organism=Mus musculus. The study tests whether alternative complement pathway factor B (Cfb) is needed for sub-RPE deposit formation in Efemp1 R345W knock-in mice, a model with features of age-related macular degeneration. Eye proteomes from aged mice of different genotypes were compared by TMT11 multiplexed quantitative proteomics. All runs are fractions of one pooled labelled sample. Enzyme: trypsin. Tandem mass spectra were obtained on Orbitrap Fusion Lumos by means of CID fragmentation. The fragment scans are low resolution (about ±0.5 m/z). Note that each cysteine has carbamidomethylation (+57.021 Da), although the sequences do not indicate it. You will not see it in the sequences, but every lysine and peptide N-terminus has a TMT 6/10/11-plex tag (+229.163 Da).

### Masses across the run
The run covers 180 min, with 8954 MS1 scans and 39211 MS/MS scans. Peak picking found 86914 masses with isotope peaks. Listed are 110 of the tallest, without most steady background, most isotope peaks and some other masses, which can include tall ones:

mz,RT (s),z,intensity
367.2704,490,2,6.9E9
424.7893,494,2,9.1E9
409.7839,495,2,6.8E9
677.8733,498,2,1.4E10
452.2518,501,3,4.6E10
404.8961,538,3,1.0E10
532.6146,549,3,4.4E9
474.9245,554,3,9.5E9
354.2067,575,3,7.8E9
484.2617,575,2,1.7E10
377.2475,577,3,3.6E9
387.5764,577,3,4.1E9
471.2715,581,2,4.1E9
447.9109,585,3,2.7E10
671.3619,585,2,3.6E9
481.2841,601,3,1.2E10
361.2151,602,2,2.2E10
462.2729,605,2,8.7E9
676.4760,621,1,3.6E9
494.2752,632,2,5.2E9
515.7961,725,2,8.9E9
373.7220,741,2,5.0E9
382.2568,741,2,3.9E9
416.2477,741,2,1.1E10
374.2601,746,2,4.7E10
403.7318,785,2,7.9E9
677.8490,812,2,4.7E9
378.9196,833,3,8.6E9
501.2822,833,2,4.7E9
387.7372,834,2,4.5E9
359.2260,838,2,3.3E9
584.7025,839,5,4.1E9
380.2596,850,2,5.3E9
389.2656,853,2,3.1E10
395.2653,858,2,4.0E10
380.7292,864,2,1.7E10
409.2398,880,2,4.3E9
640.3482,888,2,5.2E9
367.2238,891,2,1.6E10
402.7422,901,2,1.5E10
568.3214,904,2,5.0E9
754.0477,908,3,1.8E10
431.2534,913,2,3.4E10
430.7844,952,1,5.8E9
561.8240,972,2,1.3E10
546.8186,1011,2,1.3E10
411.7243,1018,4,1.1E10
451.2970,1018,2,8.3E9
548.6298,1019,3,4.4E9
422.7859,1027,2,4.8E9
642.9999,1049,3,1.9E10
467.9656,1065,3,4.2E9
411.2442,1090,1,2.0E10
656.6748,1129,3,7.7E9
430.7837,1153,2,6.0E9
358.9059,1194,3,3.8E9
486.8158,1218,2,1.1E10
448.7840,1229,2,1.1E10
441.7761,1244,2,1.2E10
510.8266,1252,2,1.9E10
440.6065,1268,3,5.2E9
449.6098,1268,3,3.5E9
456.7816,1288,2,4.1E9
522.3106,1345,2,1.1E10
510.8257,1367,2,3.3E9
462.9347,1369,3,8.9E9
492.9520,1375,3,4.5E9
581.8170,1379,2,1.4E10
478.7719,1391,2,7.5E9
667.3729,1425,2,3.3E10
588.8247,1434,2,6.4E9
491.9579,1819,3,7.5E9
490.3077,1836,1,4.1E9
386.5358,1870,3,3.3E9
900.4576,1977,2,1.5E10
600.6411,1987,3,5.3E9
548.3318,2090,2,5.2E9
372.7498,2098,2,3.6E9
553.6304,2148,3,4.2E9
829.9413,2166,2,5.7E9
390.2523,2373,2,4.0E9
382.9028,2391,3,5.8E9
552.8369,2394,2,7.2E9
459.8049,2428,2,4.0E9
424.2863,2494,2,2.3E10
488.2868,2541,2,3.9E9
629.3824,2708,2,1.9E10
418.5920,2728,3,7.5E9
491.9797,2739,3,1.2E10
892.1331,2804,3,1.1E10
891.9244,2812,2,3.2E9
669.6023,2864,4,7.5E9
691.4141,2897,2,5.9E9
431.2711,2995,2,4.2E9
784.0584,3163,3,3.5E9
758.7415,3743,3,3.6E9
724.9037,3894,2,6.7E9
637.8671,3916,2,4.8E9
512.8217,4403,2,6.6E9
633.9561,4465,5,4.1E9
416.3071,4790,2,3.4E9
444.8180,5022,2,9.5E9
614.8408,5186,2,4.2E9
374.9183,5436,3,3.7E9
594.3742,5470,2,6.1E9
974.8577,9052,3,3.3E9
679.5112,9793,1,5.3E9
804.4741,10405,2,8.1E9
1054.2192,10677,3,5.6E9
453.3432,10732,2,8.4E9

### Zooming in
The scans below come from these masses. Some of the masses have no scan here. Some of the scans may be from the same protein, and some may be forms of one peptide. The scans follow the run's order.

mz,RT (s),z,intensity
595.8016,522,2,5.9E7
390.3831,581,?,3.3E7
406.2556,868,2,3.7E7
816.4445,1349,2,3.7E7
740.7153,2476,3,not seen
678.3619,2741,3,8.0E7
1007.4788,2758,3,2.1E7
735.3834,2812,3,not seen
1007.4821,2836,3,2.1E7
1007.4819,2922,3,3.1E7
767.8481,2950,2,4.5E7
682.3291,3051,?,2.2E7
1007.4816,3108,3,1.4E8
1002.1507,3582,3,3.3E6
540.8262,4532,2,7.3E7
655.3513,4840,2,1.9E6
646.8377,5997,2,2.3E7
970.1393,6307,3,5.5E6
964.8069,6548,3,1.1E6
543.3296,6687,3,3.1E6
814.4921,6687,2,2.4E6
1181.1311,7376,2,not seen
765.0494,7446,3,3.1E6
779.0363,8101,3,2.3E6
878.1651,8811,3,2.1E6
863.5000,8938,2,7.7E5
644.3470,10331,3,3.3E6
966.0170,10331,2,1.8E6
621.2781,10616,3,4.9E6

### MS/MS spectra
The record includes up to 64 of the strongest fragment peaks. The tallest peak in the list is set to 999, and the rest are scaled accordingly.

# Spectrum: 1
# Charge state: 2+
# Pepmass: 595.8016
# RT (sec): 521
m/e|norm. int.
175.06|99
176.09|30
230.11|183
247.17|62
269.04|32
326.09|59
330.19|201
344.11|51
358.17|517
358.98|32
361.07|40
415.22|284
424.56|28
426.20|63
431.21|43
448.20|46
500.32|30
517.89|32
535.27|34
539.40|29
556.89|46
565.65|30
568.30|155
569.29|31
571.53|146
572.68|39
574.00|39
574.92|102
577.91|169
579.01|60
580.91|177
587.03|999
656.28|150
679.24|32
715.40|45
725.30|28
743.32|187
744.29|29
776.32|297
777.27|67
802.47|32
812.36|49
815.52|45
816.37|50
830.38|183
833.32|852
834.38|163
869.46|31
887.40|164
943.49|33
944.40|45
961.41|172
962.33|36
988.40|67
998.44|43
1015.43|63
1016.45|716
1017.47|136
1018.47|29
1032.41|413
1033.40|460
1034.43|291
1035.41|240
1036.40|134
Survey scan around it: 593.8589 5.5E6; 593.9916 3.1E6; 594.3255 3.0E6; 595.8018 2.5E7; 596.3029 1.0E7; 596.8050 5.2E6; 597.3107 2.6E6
Candidate: QGPSGSSGER (0.99)
Protein: Collagen alpha-1(I) chain (Col1a1, P11087)
Labelled peaks:
587.03	parent-H2O 2+
833.32	y9
1016.45	b9
358.17	b1
776.32	y8
415.22	b2
330.19	a1
743.32	b6
830.38	b7
887.40	b8
834.38	y9 isotope
656.28	b5
1017.47	b9 isotope
175.06	y1
777.27	y8 isotope
344.11	y3-NH3
816.37	y9-NH3
812.36	b7-H2O
448.20	y4
715.40	a6
998.44	b9-H2O
431.21	y4-NH3
361.07	y3
535.27	y5
358.98	b1 isotope
679.24	y7
869.46	b8-H2O
744.29	b6 isotope
725.30	b6-H2O

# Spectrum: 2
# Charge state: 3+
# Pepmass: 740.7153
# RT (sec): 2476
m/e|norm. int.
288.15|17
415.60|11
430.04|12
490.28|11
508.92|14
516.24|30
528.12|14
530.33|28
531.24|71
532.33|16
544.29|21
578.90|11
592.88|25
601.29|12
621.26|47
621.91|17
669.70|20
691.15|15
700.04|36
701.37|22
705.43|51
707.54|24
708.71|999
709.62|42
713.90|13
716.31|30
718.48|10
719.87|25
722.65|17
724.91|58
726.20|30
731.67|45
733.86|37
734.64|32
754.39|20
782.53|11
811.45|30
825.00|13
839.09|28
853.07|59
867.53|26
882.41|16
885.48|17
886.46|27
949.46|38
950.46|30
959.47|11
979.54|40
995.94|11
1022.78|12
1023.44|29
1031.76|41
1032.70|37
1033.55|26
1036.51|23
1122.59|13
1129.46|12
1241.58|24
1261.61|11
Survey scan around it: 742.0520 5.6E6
Candidate: NGDRGETGPAGPAGPIGP(+15.99)AGAR (0.65)
Protein: Collagen alpha-1(I) chain (Col1a1, P11087), if the peptide is right
Labelled peaks:
853.07	y19 2+
705.43	b13 2+
621.26	b11 2+
979.54	y11
733.86	b14 2+
811.45	y9
516.24	b3
1023.44	b21 2+
839.09	b16 2+
867.53	b17 2+
592.88	b10 2+
1241.58	b11
1036.51	y12
544.29	y6
754.39	y8

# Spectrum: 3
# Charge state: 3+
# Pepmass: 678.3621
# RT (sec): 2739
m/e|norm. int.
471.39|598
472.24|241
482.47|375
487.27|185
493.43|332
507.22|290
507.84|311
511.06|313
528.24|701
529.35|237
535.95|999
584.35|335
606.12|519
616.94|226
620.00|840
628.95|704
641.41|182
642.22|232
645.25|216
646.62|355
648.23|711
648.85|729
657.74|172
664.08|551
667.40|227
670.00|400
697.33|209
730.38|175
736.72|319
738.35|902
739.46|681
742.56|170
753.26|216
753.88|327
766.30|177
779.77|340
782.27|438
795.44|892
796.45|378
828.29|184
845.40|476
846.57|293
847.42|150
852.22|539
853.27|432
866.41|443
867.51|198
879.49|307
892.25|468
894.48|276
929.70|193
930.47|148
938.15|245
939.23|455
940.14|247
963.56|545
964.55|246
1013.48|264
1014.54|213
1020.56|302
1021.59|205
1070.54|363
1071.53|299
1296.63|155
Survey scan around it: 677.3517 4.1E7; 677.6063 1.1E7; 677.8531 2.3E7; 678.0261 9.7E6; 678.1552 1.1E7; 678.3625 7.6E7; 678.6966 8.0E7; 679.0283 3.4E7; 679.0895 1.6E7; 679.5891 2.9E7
Candidate: DRGETGPAGPAGPIGPAGAR (0.99)
Protein: Collagen alpha-1(I) chain (Col1a1, P11087)
Labelled peaks:
535.95	b9 2+
738.35	y8 or y17 2+
795.44	y9
620.00	b11 2+
648.23	b12 2+
528.24	y6
471.39	y5
963.56	y11
845.40	b6
866.41	y10 or b17 2+
782.27	b15 2+
796.45	y9 isotope
482.47	y11 2+
1070.54	b9
584.35	b10 2+
753.88	b14 2+
511.06	y12 2+
1020.56	y12
1071.53	b9 isotope
846.57	b6 isotope
507.22	b8 2+
894.48	b18 2+
1013.48	b8
964.55	y11 isotope
472.24	y5 isotope
529.35	y6 isotope
1014.54	b8 isotope
697.33	b13 2+
1021.59	y12 isotope
828.29	b6-NH3
641.41	y7

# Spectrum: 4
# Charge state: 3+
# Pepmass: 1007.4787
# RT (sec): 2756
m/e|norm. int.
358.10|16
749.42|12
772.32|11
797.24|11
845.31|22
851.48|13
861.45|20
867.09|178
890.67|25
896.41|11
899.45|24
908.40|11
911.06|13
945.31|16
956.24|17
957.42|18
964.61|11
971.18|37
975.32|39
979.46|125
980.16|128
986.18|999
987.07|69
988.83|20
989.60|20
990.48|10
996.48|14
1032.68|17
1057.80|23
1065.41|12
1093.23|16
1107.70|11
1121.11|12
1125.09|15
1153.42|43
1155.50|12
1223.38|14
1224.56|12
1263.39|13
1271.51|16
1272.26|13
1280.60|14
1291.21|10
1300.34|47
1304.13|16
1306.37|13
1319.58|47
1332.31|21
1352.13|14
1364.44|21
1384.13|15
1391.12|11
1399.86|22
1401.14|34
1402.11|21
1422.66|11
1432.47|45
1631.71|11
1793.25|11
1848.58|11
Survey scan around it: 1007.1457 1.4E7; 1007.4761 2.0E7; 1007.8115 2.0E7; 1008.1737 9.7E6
Candidate: not identified

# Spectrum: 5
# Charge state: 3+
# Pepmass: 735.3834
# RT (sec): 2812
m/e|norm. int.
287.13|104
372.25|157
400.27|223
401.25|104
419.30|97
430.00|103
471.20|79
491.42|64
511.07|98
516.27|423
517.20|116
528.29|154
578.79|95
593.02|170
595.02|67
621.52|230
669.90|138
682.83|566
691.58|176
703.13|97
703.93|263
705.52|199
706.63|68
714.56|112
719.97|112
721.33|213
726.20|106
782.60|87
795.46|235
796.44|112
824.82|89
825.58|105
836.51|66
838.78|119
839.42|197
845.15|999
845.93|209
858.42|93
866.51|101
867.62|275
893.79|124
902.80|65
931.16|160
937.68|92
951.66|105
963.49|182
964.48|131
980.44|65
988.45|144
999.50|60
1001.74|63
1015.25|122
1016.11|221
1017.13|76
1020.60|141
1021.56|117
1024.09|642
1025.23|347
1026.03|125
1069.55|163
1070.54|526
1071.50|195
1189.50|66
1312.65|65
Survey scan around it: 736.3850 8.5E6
Against scan 3, this peptide measures about 171.06 Da heavier. Recurring here: that scan's y5, y6, y9, y11, y12 and y12 2+. Shifted by that mass, divided by the ion's charge: that scan's b8 2+ to 593.02 (b10 2+ here), b9 2+ to 621.52 (b11 2+ here), b10 2+ to 669.90 (b12 2+ here), b11 2+ to 705.52 (b13 2+ here), b13 2+ to 782.60 (b15 2+ here).
Candidate: NGDRGETGPAGPAGPIGPAGAR (0.99)
Protein: Collagen alpha-1(I) chain (Col1a1, P11087)
Labelled peaks:
845.15	y19 2+
516.27	b3
867.62	b17 2+
795.46	y9
621.52	b11 2+
705.52	b13 2+
839.42	b16 2+
963.49	y11
593.02	b10 2+
931.16	y21 2+
528.29	y6
1020.60	y12
669.90	b12 2+
964.48	y11 isotope
1021.56	y12 isotope
517.20	b3 isotope
796.44	y9 isotope
951.66	b19 2+
430.00	b6 2+
866.51	y10
511.07	y12 2+
858.42	b6
782.60	b15 2+
471.20	y5
595.02	y14 2+
980.44	b20 2+
902.80	y20 2+
999.50	b8-NH3

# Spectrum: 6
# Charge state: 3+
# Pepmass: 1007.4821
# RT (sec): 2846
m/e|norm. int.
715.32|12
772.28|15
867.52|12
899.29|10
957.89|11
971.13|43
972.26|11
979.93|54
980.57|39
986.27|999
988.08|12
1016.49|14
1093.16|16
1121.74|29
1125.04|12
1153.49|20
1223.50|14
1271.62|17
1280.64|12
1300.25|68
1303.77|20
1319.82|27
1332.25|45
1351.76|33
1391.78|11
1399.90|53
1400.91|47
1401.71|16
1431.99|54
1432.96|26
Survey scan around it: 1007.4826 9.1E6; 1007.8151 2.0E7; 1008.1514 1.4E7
Candidate: QGPSGSSGERGPP(+15.99)GPM(+15.99)GPP(+15.99)GLAGPP(+15.99)GESGR (0.15) or QGPSGSSGERGPP(+15.99)GP(+15.99)MGPP(+15.99)GLAGPP(+15.99)GESGR (0.05) or QGPSGSSGERGP(+15.99)P(+15.99)GPMGPP(+15.99)GLAGPP(+15.99)GESGR (0.05)
The peaks do not settle the modification site.
Protein: Collagen alpha-1(I) chain (Col1a1, P11087), if the peptide is right
Labelled peaks (top candidate):
1332.25	y29 2+
1351.76	b27 2+
1153.49	b23 2+

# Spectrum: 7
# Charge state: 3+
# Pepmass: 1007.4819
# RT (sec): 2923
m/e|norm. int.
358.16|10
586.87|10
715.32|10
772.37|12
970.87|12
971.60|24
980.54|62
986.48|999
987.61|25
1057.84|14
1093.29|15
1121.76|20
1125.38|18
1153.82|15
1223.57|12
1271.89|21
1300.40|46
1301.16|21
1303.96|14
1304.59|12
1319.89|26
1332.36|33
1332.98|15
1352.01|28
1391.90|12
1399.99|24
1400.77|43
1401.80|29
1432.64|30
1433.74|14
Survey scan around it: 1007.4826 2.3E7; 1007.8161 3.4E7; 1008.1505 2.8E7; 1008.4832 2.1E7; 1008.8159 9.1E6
Candidate: QGPSGSSGERGPP(+15.99)GPM(+15.99)GPP(+15.99)GLAGPP(+15.99)GESGR (0.15) or QGPSGSSGERGPP(+15.99)GP(+15.99)MGPP(+15.99)GLAGPP(+15.99)GESGR (0.05) or QGPSGSSGERGP(+15.99)P(+15.99)GPMGPP(+15.99)GLAGPP(+15.99)GESGR (0.05)
The peaks do not settle the modification site.
Protein: Collagen alpha-1(I) chain (Col1a1, P11087), if the peptide is right
Labelled peaks (top candidate):
1332.36	y29 2+
1352.01	b27 2+

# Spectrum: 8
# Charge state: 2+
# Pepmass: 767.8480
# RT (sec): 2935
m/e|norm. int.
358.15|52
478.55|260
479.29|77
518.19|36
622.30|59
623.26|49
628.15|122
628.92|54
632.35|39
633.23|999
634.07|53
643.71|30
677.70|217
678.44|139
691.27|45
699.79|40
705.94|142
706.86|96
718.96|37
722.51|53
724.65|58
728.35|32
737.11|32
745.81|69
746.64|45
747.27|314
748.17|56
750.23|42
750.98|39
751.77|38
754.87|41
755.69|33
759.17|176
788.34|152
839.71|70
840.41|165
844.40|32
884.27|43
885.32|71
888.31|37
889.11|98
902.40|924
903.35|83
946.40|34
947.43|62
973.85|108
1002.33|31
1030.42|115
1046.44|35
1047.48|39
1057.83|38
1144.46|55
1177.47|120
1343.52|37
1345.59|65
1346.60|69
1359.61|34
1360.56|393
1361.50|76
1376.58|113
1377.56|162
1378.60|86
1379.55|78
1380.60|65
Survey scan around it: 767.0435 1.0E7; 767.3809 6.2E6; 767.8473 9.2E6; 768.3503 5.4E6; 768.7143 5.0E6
Candidate: QCDNPWNTDR (0.99)
Protein: Sodium- and chloride-dependent GABA transporter 1 (Slc6a1, P31648)
Labelled peaks:
633.23	b3
902.40	y7
1360.56	b9
747.27	b4
788.34	y6
1177.47	y9
1030.42	b6
903.35	y7 isotope
1361.50	b9 isotope
885.32	y7-NH3
748.17	b4 isotope
1144.46	b7
634.07	b3 isotope
358.15	b1
691.27	y5
1343.52	b9-NH3
518.19	b2
844.40	b5

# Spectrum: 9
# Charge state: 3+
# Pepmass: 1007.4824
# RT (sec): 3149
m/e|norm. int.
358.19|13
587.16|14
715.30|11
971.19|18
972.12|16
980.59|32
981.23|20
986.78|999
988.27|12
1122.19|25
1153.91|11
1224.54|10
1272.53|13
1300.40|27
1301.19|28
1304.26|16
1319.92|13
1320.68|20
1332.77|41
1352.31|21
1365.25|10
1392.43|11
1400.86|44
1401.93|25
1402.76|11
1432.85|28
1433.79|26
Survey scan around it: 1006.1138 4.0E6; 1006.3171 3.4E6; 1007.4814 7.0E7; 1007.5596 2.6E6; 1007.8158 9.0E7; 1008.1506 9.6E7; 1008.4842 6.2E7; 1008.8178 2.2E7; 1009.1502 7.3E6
Candidate: no confident match

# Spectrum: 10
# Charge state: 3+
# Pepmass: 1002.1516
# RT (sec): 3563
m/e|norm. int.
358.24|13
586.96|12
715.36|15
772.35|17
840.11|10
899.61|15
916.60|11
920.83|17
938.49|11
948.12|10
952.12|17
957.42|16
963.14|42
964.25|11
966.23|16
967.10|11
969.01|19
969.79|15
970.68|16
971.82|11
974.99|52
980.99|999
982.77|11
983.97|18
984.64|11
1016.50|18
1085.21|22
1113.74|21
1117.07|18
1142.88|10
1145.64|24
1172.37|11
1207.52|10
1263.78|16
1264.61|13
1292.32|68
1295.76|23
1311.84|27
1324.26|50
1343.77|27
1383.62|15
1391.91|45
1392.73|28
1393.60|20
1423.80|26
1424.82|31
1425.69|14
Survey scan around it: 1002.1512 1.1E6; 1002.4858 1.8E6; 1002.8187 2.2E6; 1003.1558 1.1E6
Candidate: QGPSGSSGERGPP(+15.99)GPM(+15.99)GPPGLAGPP(+15.99)GESGR (0.20) or QGPSGSSGERGPP(+15.99)GP(+15.99)MGPPGLAGPP(+15.99)GESGR (0.05)
The peaks do not settle the modification site.
Protein: Collagen alpha-1(I) chain (Col1a1, P11087), if the peptide is right
Labelled peaks (top candidate):
1324.26	y29 2+
1343.77	b27 2+
1145.64	b23 2+
1295.76	y28 2+

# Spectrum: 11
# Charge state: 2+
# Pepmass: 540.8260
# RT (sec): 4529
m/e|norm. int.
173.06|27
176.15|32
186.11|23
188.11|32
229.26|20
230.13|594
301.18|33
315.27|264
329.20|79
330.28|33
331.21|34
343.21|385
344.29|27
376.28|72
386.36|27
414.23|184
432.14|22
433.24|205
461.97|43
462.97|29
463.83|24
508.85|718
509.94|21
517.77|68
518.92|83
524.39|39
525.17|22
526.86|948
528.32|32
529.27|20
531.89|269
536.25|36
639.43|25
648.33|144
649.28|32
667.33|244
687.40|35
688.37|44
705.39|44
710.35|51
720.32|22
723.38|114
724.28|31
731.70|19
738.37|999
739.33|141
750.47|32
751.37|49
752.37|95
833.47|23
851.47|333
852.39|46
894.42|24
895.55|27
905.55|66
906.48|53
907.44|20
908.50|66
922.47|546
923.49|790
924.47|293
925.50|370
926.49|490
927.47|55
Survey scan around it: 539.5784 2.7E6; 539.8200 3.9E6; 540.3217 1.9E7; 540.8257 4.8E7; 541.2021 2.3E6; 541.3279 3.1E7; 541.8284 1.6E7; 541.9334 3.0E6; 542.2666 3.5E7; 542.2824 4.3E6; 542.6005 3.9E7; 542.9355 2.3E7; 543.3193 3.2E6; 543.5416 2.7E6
Candidate: unassigned

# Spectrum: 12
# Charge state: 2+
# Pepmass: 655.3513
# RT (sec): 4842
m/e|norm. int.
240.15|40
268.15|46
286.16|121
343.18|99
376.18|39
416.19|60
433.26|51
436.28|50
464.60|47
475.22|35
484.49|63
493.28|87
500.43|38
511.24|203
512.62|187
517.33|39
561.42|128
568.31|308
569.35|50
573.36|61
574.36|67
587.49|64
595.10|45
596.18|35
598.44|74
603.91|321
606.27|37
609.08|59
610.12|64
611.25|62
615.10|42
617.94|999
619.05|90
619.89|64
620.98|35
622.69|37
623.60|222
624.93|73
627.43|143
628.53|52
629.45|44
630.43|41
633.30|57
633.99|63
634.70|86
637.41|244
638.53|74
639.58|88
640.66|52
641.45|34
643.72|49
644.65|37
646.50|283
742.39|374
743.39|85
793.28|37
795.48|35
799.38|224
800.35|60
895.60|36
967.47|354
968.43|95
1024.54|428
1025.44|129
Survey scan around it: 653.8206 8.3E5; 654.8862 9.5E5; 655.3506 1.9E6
Candidate: GETGPAGPAGPIG (0.99)
Protein: Collagen alpha-1(I) chain (Col1a1, P11087)
Labelled peaks:
1024.54	b10
742.39	b6
967.47	b9
568.31	y7
646.50	parent-H2O 2+
799.38	b7
511.24	y6
1025.44	b10 isotope
286.16	y3
343.18	y4
968.43	b9 isotope
493.28	y6-H2O
743.39	b6 isotope
574.36	b4
800.35	b7 isotope
416.19	b2
569.35	y7 isotope
268.15	y3-H2O
517.33	b3

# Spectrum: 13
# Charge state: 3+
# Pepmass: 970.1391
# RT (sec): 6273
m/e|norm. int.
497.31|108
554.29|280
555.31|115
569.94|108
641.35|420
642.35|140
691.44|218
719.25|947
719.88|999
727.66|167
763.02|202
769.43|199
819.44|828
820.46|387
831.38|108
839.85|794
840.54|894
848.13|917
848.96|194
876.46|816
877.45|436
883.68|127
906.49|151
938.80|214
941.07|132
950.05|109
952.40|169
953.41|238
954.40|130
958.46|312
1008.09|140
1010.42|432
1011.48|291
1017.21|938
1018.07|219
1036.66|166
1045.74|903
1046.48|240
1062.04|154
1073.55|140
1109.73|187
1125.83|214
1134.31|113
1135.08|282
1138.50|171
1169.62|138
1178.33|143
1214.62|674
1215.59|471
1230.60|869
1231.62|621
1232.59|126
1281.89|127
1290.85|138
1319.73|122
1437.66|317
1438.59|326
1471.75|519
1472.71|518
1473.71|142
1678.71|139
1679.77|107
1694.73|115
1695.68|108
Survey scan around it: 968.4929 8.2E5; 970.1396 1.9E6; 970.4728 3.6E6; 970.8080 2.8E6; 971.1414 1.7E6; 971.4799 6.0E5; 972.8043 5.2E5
Candidate: GFSGLQGPP(+15.99)GSPGSP(+15.99)GEQGPSGASGPAGPR (0.25) or GFSGLQGPPGSP(+15.99)GSP(+15.99)GEQGPSGASGPAGPR (0.10)
The peaks do not settle the modification site.
Protein: Collagen alpha-1(I) chain (Col1a1, P11087), if the peptide is right
Labelled peaks (top candidate):
719.25	y16 2+
1017.21	y23 2+
1045.74	y24 2+
1230.60	b11
819.44	b6
876.46	b7
839.85	y19 2+
1231.62	b11 isotope
1471.75	b14
1472.71	b14 isotope
877.45	b7 isotope
1010.42	y12
641.35	y7
820.46	b6 isotope
1438.59	y16 isotope
1437.66	y16
1011.48	y12 isotope
554.29	y6
953.41	y11
691.44	b5
763.02	y17 2+
769.43	y9
1109.73	y25 2+
1138.50	y13
1036.66	y24-H2O 2+
1178.33	b24 2+
642.35	y7 isotope
1008.09	y23-H2O 2+
1678.71	y19
1290.85	b27 2+
941.07	b18-H2O 2+
954.40	y11 isotope
883.68	y20 2+
555.31	y6 isotope
950.05	b18 2+
569.94	y13 2+
497.31	y5
1679.77	y19 isotope

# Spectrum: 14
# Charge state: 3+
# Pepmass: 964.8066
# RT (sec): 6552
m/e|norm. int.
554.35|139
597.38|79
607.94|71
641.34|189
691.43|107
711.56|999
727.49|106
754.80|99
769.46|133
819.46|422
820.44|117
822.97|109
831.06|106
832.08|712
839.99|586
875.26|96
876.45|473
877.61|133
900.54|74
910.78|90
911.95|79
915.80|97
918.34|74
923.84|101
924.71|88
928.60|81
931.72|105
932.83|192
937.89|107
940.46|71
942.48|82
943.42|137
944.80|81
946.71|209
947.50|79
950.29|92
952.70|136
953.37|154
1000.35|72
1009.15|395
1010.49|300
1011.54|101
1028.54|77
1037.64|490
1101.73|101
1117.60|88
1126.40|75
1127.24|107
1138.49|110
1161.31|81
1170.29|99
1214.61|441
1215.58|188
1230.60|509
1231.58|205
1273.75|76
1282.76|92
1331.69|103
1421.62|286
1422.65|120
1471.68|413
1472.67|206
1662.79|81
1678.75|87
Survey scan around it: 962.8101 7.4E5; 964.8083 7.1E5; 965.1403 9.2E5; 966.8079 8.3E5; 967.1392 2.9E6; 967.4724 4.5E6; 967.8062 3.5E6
Candidate: GFSGLQGPPGSP(+15.99)GSPGEQGPSGASGPAGPR (0.30) or GFSGLQGPP(+15.99)GSPGSPGEQGPSGASGPAGPR (0.05)
The peaks do not settle the modification site.
Protein: Collagen alpha-1(I) chain (Col1a1, P11087), if the peptide is right
Labelled peaks (top candidate):
711.56	y16 2+
839.99	y19 2+
1037.64	y24 2+
876.45	b7
1214.61	b11
819.46	b6
1471.68	b14
1009.15	y23 2+
1010.49	y12
1421.62	y16
1472.67	b14 isotope
641.34	y7
1215.58	b11 isotope
953.37	y11
554.35	y6
769.46	y9
877.61	b7 isotope
1422.65	y16 isotope
820.44	b6 isotope
1138.49	y13
691.43	b5
831.06	y19-H2O 2+
1011.54	y12 isotope
1101.73	y25 2+
1170.29	b24 2+
754.80	y17 2+
1282.76	b27 2+
1117.60	b23-H2O 2+
1678.75	y19
1028.54	y24-H2O 2+
1273.75	b27-H2O 2+
1126.40	b23 2+
607.94	b11 2+

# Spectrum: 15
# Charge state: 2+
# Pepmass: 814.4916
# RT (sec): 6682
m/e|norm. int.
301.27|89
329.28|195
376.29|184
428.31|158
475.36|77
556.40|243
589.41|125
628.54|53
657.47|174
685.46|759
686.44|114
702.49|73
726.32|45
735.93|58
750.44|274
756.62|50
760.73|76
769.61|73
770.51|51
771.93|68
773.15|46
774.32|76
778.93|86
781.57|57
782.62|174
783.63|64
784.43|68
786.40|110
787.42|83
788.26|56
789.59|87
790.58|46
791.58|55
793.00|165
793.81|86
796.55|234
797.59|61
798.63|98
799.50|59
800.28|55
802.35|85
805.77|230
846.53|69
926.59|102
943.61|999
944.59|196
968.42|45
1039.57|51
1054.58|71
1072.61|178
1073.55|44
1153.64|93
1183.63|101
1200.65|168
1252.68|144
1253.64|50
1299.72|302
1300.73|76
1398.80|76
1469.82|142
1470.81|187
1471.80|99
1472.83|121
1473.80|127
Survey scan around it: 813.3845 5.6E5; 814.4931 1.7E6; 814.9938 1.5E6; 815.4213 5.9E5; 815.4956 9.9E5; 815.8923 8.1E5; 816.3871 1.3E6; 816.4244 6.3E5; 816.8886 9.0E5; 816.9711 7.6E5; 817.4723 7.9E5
Candidate: VVQEPGSLNVK (0.99)
Protein: FAST kinase domain-containing protein 2, mitochondrial (Fastkd2, Q922E6)
Labelled peaks:
943.61	y7
685.46	b4
1299.72	y10
556.40	b3
805.77	parent-H2O 2+
944.59	y7 isotope
329.28	b1
376.29	y1
1072.61	y8
657.47	a4
782.62	b5
1200.65	y9
428.31	b2
1252.68	b10
589.41	y3
686.44	b4 isotope
926.59	b7 or y7-NH3
1183.63	y9-NH3
1153.64	b9
301.27	a1
789.59	y5
475.36	y2
1300.73	y10 isotope
702.49	y4
1054.58	y8-H2O
846.53	y6
783.63	b5 isotope
1039.57	b8
1253.64	b10 isotope
790.58	y5 isotope
1073.55	y8 isotope

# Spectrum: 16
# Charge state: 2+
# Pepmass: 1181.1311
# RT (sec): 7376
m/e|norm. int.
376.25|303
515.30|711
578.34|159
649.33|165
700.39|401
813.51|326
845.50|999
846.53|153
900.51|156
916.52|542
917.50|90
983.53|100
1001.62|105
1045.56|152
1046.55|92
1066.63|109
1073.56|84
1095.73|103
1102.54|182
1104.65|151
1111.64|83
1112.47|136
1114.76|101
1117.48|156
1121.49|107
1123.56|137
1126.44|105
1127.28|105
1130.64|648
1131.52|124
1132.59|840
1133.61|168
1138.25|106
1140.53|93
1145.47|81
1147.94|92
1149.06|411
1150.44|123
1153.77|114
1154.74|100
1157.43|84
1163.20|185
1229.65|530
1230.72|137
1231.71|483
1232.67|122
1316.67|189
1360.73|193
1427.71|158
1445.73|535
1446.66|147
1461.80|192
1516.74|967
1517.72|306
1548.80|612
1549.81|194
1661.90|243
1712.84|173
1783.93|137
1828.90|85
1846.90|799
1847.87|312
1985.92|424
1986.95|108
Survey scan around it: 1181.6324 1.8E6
Candidate: VADGQISTEVSEAPVASDK (0.99)
Protein: Sodium- and chloride-dependent GABA transporter 1 (Slc6a1, P31648)
Labelled peaks:
845.50	y6
1516.74	b13
1132.59	y9
1846.90	y16
515.30	b3
1130.64	b9
1548.80	y13
916.52	y7
1445.73	b12
1229.65	b10
1231.71	y10
1985.92	b18
700.39	b5
813.51	b6
1847.87	y16 isotope
1517.72	b13 isotope
376.25	y1
1661.90	y14
1549.81	y13 isotope
1360.73	y11
1461.80	y12
1316.67	b11
1712.84	b15
1133.61	y9 isotope
649.33	y4
578.34	y3
1427.71	b12-H2O
900.51	b7
846.53	y6 isotope
1045.56	y8
1446.66	b12 isotope
1230.72	b10 isotope
1783.93	b16
1131.52	b9 isotope
1232.67	y10 isotope
1986.95	b18 isotope
1001.62	b8
983.53	b8-H2O
1046.55	y8 isotope
917.50	y7 isotope
1828.90	y16-H2O

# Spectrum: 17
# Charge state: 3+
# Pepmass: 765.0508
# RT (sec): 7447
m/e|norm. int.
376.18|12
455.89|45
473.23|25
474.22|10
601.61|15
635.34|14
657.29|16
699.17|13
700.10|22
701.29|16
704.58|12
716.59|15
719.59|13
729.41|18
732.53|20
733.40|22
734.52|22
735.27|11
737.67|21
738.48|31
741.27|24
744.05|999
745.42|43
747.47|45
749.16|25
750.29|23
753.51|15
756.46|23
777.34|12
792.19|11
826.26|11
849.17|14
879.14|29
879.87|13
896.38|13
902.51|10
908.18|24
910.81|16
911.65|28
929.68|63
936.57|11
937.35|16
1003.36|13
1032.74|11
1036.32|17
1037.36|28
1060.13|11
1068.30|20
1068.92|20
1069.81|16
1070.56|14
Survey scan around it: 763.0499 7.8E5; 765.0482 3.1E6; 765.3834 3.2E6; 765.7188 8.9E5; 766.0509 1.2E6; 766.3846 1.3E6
Candidate: GADIM(+15.99)YTGTLDCW(+31.99)RK (0.40)
Protein: ADP/ATP translocase 1 (Slc25a4, P48962), if the peptide is right
Labelled peaks:
455.89	y4 2+
473.23	b3
732.53	y3-H2O
474.22	b3 isotope

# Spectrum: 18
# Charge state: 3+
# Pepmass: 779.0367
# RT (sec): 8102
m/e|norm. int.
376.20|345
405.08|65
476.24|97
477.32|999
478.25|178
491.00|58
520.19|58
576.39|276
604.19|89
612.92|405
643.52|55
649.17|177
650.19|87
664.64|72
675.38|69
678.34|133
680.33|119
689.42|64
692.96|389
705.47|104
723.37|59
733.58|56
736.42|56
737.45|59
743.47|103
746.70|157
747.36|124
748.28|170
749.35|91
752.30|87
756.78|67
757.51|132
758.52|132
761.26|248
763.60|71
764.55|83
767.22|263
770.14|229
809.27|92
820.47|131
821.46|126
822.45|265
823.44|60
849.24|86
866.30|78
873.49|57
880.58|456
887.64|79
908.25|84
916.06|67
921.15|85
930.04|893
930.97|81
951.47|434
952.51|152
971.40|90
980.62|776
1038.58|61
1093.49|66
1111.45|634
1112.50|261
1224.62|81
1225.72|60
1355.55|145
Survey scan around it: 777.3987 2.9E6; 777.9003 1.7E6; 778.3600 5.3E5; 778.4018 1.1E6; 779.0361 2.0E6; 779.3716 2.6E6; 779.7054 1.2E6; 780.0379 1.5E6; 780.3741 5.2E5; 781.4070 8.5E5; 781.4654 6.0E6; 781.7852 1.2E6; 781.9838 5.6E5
Candidate: QYDSVECPFCDEVTK (0.99)
Protein: Cyclin-dependent kinase 9 (Cdk9, Q99J95)
Labelled peaks:
477.32	y2
930.04	b13 2+
980.62	b14 2+ or y6
1111.45	b7
880.58	b12 2+
951.47	b6
612.92	y8 2+
692.96	y9 2+
376.20	y1
576.39	y3
822.45	b5
1112.50	b7 isotope
478.25	y2 isotope
952.51	b6 isotope
1355.55	b9
678.34	b9 2+
757.51	y10 2+
820.47	y5
705.47	y4
476.24	b6 2+
971.40	b14-H2O 2+
908.25	y13 2+
1224.62	y8
1093.49	b7-H2O
823.44	b5 isotope
1225.72	y8 isotope
723.37	b4

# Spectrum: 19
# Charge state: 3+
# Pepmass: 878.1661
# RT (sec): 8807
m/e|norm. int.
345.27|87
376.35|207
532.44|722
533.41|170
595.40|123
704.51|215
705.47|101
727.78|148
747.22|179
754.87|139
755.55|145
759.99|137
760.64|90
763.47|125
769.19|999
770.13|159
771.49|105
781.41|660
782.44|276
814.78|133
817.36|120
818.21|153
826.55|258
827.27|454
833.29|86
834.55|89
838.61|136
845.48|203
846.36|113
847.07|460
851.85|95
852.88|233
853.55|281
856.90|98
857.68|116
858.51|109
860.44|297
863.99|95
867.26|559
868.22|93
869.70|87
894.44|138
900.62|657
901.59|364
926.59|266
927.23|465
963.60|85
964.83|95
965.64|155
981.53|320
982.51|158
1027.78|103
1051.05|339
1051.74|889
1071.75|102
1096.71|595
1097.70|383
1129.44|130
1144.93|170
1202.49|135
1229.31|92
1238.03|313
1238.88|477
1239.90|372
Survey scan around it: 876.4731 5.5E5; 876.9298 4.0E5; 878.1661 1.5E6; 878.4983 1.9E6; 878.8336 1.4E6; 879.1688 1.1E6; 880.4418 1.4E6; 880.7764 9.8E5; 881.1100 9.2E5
Candidate: DFSSDLSPTKPVPVGDGVK (0.99)
Protein: T-box transcription factor TBX15 (Tbx15, O70306)
Labelled peaks:
769.19	b10 2+
532.44	y3
781.41	b5
900.62	y7
1096.71	y9
867.26	b12 2+
1097.70	y9 isotope
901.59	y7 isotope
1051.05	b16 2+
981.53	b7
782.44	b5 isotope
926.59	y14 2+
826.55	y12 2+
704.51	y5
376.35	y1
533.41	y3 isotope
1144.93	y18 2+
982.51	b7 isotope
727.78	y10 2+
894.44	b6
759.99	b10-H2O 2+
1129.44	b18 2+
763.47	b5-H2O or y18 3+
1027.78	y16 2+
705.47	y5 isotope
345.27	b1
963.60	b7-H2O

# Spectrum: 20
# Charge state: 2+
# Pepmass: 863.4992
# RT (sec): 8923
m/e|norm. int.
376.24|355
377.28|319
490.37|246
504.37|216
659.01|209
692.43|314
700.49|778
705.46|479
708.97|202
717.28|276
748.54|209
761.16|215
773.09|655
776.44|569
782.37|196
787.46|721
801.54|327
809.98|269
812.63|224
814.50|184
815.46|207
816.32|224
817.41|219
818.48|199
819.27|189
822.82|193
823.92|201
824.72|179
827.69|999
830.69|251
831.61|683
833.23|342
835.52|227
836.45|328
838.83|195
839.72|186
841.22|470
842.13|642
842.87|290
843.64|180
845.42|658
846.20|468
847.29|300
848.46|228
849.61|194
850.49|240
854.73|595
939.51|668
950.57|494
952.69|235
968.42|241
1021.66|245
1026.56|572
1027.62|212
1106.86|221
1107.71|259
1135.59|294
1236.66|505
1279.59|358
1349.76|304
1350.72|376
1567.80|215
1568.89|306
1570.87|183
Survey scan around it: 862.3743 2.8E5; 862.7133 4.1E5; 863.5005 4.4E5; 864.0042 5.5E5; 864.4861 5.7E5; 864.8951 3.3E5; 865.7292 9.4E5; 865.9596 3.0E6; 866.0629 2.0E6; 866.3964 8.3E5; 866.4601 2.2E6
Candidate: FLTNAYSPVQK (0.99)
Protein: PiggyBac transposable element-derived protein 5 (Pgbd5, D3YZI9)
Labelled peaks:
700.49	y4
787.46	y5
939.51	b6
854.73	parent-H2O 2+
1026.56	b7
776.44	b5
1236.66	y9
950.57	y6
705.46	b4
1350.72	b10
376.24	y1
1349.76	y10
1135.59	y8
490.37	b2
1021.66	y7
504.37	y2
1027.62	b7 isotope

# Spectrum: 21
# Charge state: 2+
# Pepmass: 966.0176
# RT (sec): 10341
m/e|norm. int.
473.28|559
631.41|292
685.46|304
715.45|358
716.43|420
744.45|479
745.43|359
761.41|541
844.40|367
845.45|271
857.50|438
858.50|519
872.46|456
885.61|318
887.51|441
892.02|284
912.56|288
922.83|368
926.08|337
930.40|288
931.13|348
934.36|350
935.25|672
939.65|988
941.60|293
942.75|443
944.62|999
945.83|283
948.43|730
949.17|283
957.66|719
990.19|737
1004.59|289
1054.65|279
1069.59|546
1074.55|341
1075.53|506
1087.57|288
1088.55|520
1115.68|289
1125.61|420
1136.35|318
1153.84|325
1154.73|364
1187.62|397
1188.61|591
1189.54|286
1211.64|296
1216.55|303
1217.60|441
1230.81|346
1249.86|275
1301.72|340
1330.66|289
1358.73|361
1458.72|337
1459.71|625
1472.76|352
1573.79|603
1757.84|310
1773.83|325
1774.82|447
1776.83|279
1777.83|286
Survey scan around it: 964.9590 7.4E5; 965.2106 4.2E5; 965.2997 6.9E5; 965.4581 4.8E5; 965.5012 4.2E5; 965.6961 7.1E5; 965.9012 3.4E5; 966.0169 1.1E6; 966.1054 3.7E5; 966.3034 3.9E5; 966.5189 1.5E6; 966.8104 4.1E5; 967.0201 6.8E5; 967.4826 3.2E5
Candidate: ETNGLLTEELEGLQR (0.90)
Protein: Mitotic spindle assembly checkpoint protein MAD1 (Mad1l1, Q9WTX8)
Labelled peaks:
473.28	y4
1069.59	b8-H2O
744.45	b5
857.50	b6
1187.62	y10
844.40	y7
715.45	y6
1074.55	y9
1458.72	b11
1216.55	b9
941.60	b7-NH3
631.41	b4
1087.57	b8

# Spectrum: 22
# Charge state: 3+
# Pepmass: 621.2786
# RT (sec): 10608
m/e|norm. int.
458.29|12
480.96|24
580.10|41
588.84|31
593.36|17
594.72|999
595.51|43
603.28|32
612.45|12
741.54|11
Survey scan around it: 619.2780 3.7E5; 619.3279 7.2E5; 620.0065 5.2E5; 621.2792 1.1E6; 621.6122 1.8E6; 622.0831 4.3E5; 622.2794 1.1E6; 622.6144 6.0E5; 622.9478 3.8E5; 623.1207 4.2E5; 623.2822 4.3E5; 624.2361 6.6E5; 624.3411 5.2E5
Candidate: unknown

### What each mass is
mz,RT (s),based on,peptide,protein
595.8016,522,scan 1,QGPSGSSGER,Col1a1
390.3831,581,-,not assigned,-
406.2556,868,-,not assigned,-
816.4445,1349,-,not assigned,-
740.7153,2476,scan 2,NGDRGETGPAGPAGPIGP(+15.99)AGAR (uncertain),"Col1a1, if the peptide is right"
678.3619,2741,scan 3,DRGETGPAGPAGPIGPAGAR,Col1a1
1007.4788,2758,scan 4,not assigned,-
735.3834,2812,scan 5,NGDRGETGPAGPAGPIGPAGAR,Col1a1
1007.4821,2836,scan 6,QGPSGSSGERGPP(+15.99)GPM(+15.99)GPP(+15.99)GLAGPP(+15.99)GESGR (only a guess),"Col1a1, if the peptide is right"
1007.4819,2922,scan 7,QGPSGSSGERGPP(+15.99)GPM(+15.99)GPP(+15.99)GLAGPP(+15.99)GESGR (only a guess),"Col1a1, if the peptide is right"
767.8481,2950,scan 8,QCDNPWNTDR,Slc6a1
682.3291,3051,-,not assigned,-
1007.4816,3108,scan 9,not assigned,-
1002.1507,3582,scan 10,QGPSGSSGERGPP(+15.99)GPM(+15.99)GPPGLAGPP(+15.99)GESGR (only a guess),"Col1a1, if the peptide is right"
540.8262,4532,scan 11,not assigned,-
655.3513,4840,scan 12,GETGPAGPAGPIG,Col1a1
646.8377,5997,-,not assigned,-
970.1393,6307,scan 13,GFSGLQGPP(+15.99)GSPGSP(+15.99)GEQGPSGASGPAGPR (only a guess),"Col1a1, if the peptide is right"
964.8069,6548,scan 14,GFSGLQGPPGSP(+15.99)GSPGEQGPSGASGPAGPR (only a guess),"Col1a1, if the peptide is right"
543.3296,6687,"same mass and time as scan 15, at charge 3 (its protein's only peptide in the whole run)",VVQEPGSLNVK,Fastkd2 (rests on one peptide)
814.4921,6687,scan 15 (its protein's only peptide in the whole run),VVQEPGSLNVK,Fastkd2 (rests on one peptide)
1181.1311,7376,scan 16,VADGQISTEVSEAPVASDK,Slc6a1
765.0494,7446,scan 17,GADIM(+15.99)YTGTLDCW(+31.99)RK (only a guess),"Slc25a4, if the peptide is right"
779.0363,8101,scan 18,QYDSVECPFCDEVTK,Cdk9
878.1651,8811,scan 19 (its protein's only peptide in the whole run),DFSSDLSPTKPVPVGDGVK,Tbx15 (rests on one peptide)
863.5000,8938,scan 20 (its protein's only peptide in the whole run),FLTNAYSPVQK,Pgbd5 (rests on one peptide)
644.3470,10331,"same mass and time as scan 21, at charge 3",ETNGLLTEELEGLQR,Mad1l1
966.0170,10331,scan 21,ETNGLLTEELEGLQR,Mad1l1
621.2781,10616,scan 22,not assigned,-

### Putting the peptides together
- Scans 1, 3, 5 and 12: 4 peptides of Collagen alpha-1(I) chain (Col1a1, P11087). These scans cover residues 974-983 and 1052-1073 of its 1453 residues. Scans 2, 6, 7, 10, 13 and 14 may belong here too.
- Scans 8 and 16: 2 peptides of Sodium- and chloride-dependent GABA transporter 1 (Slc6a1, P31648). These scans cover residues 8-26 and 163-172 of its 599 residues.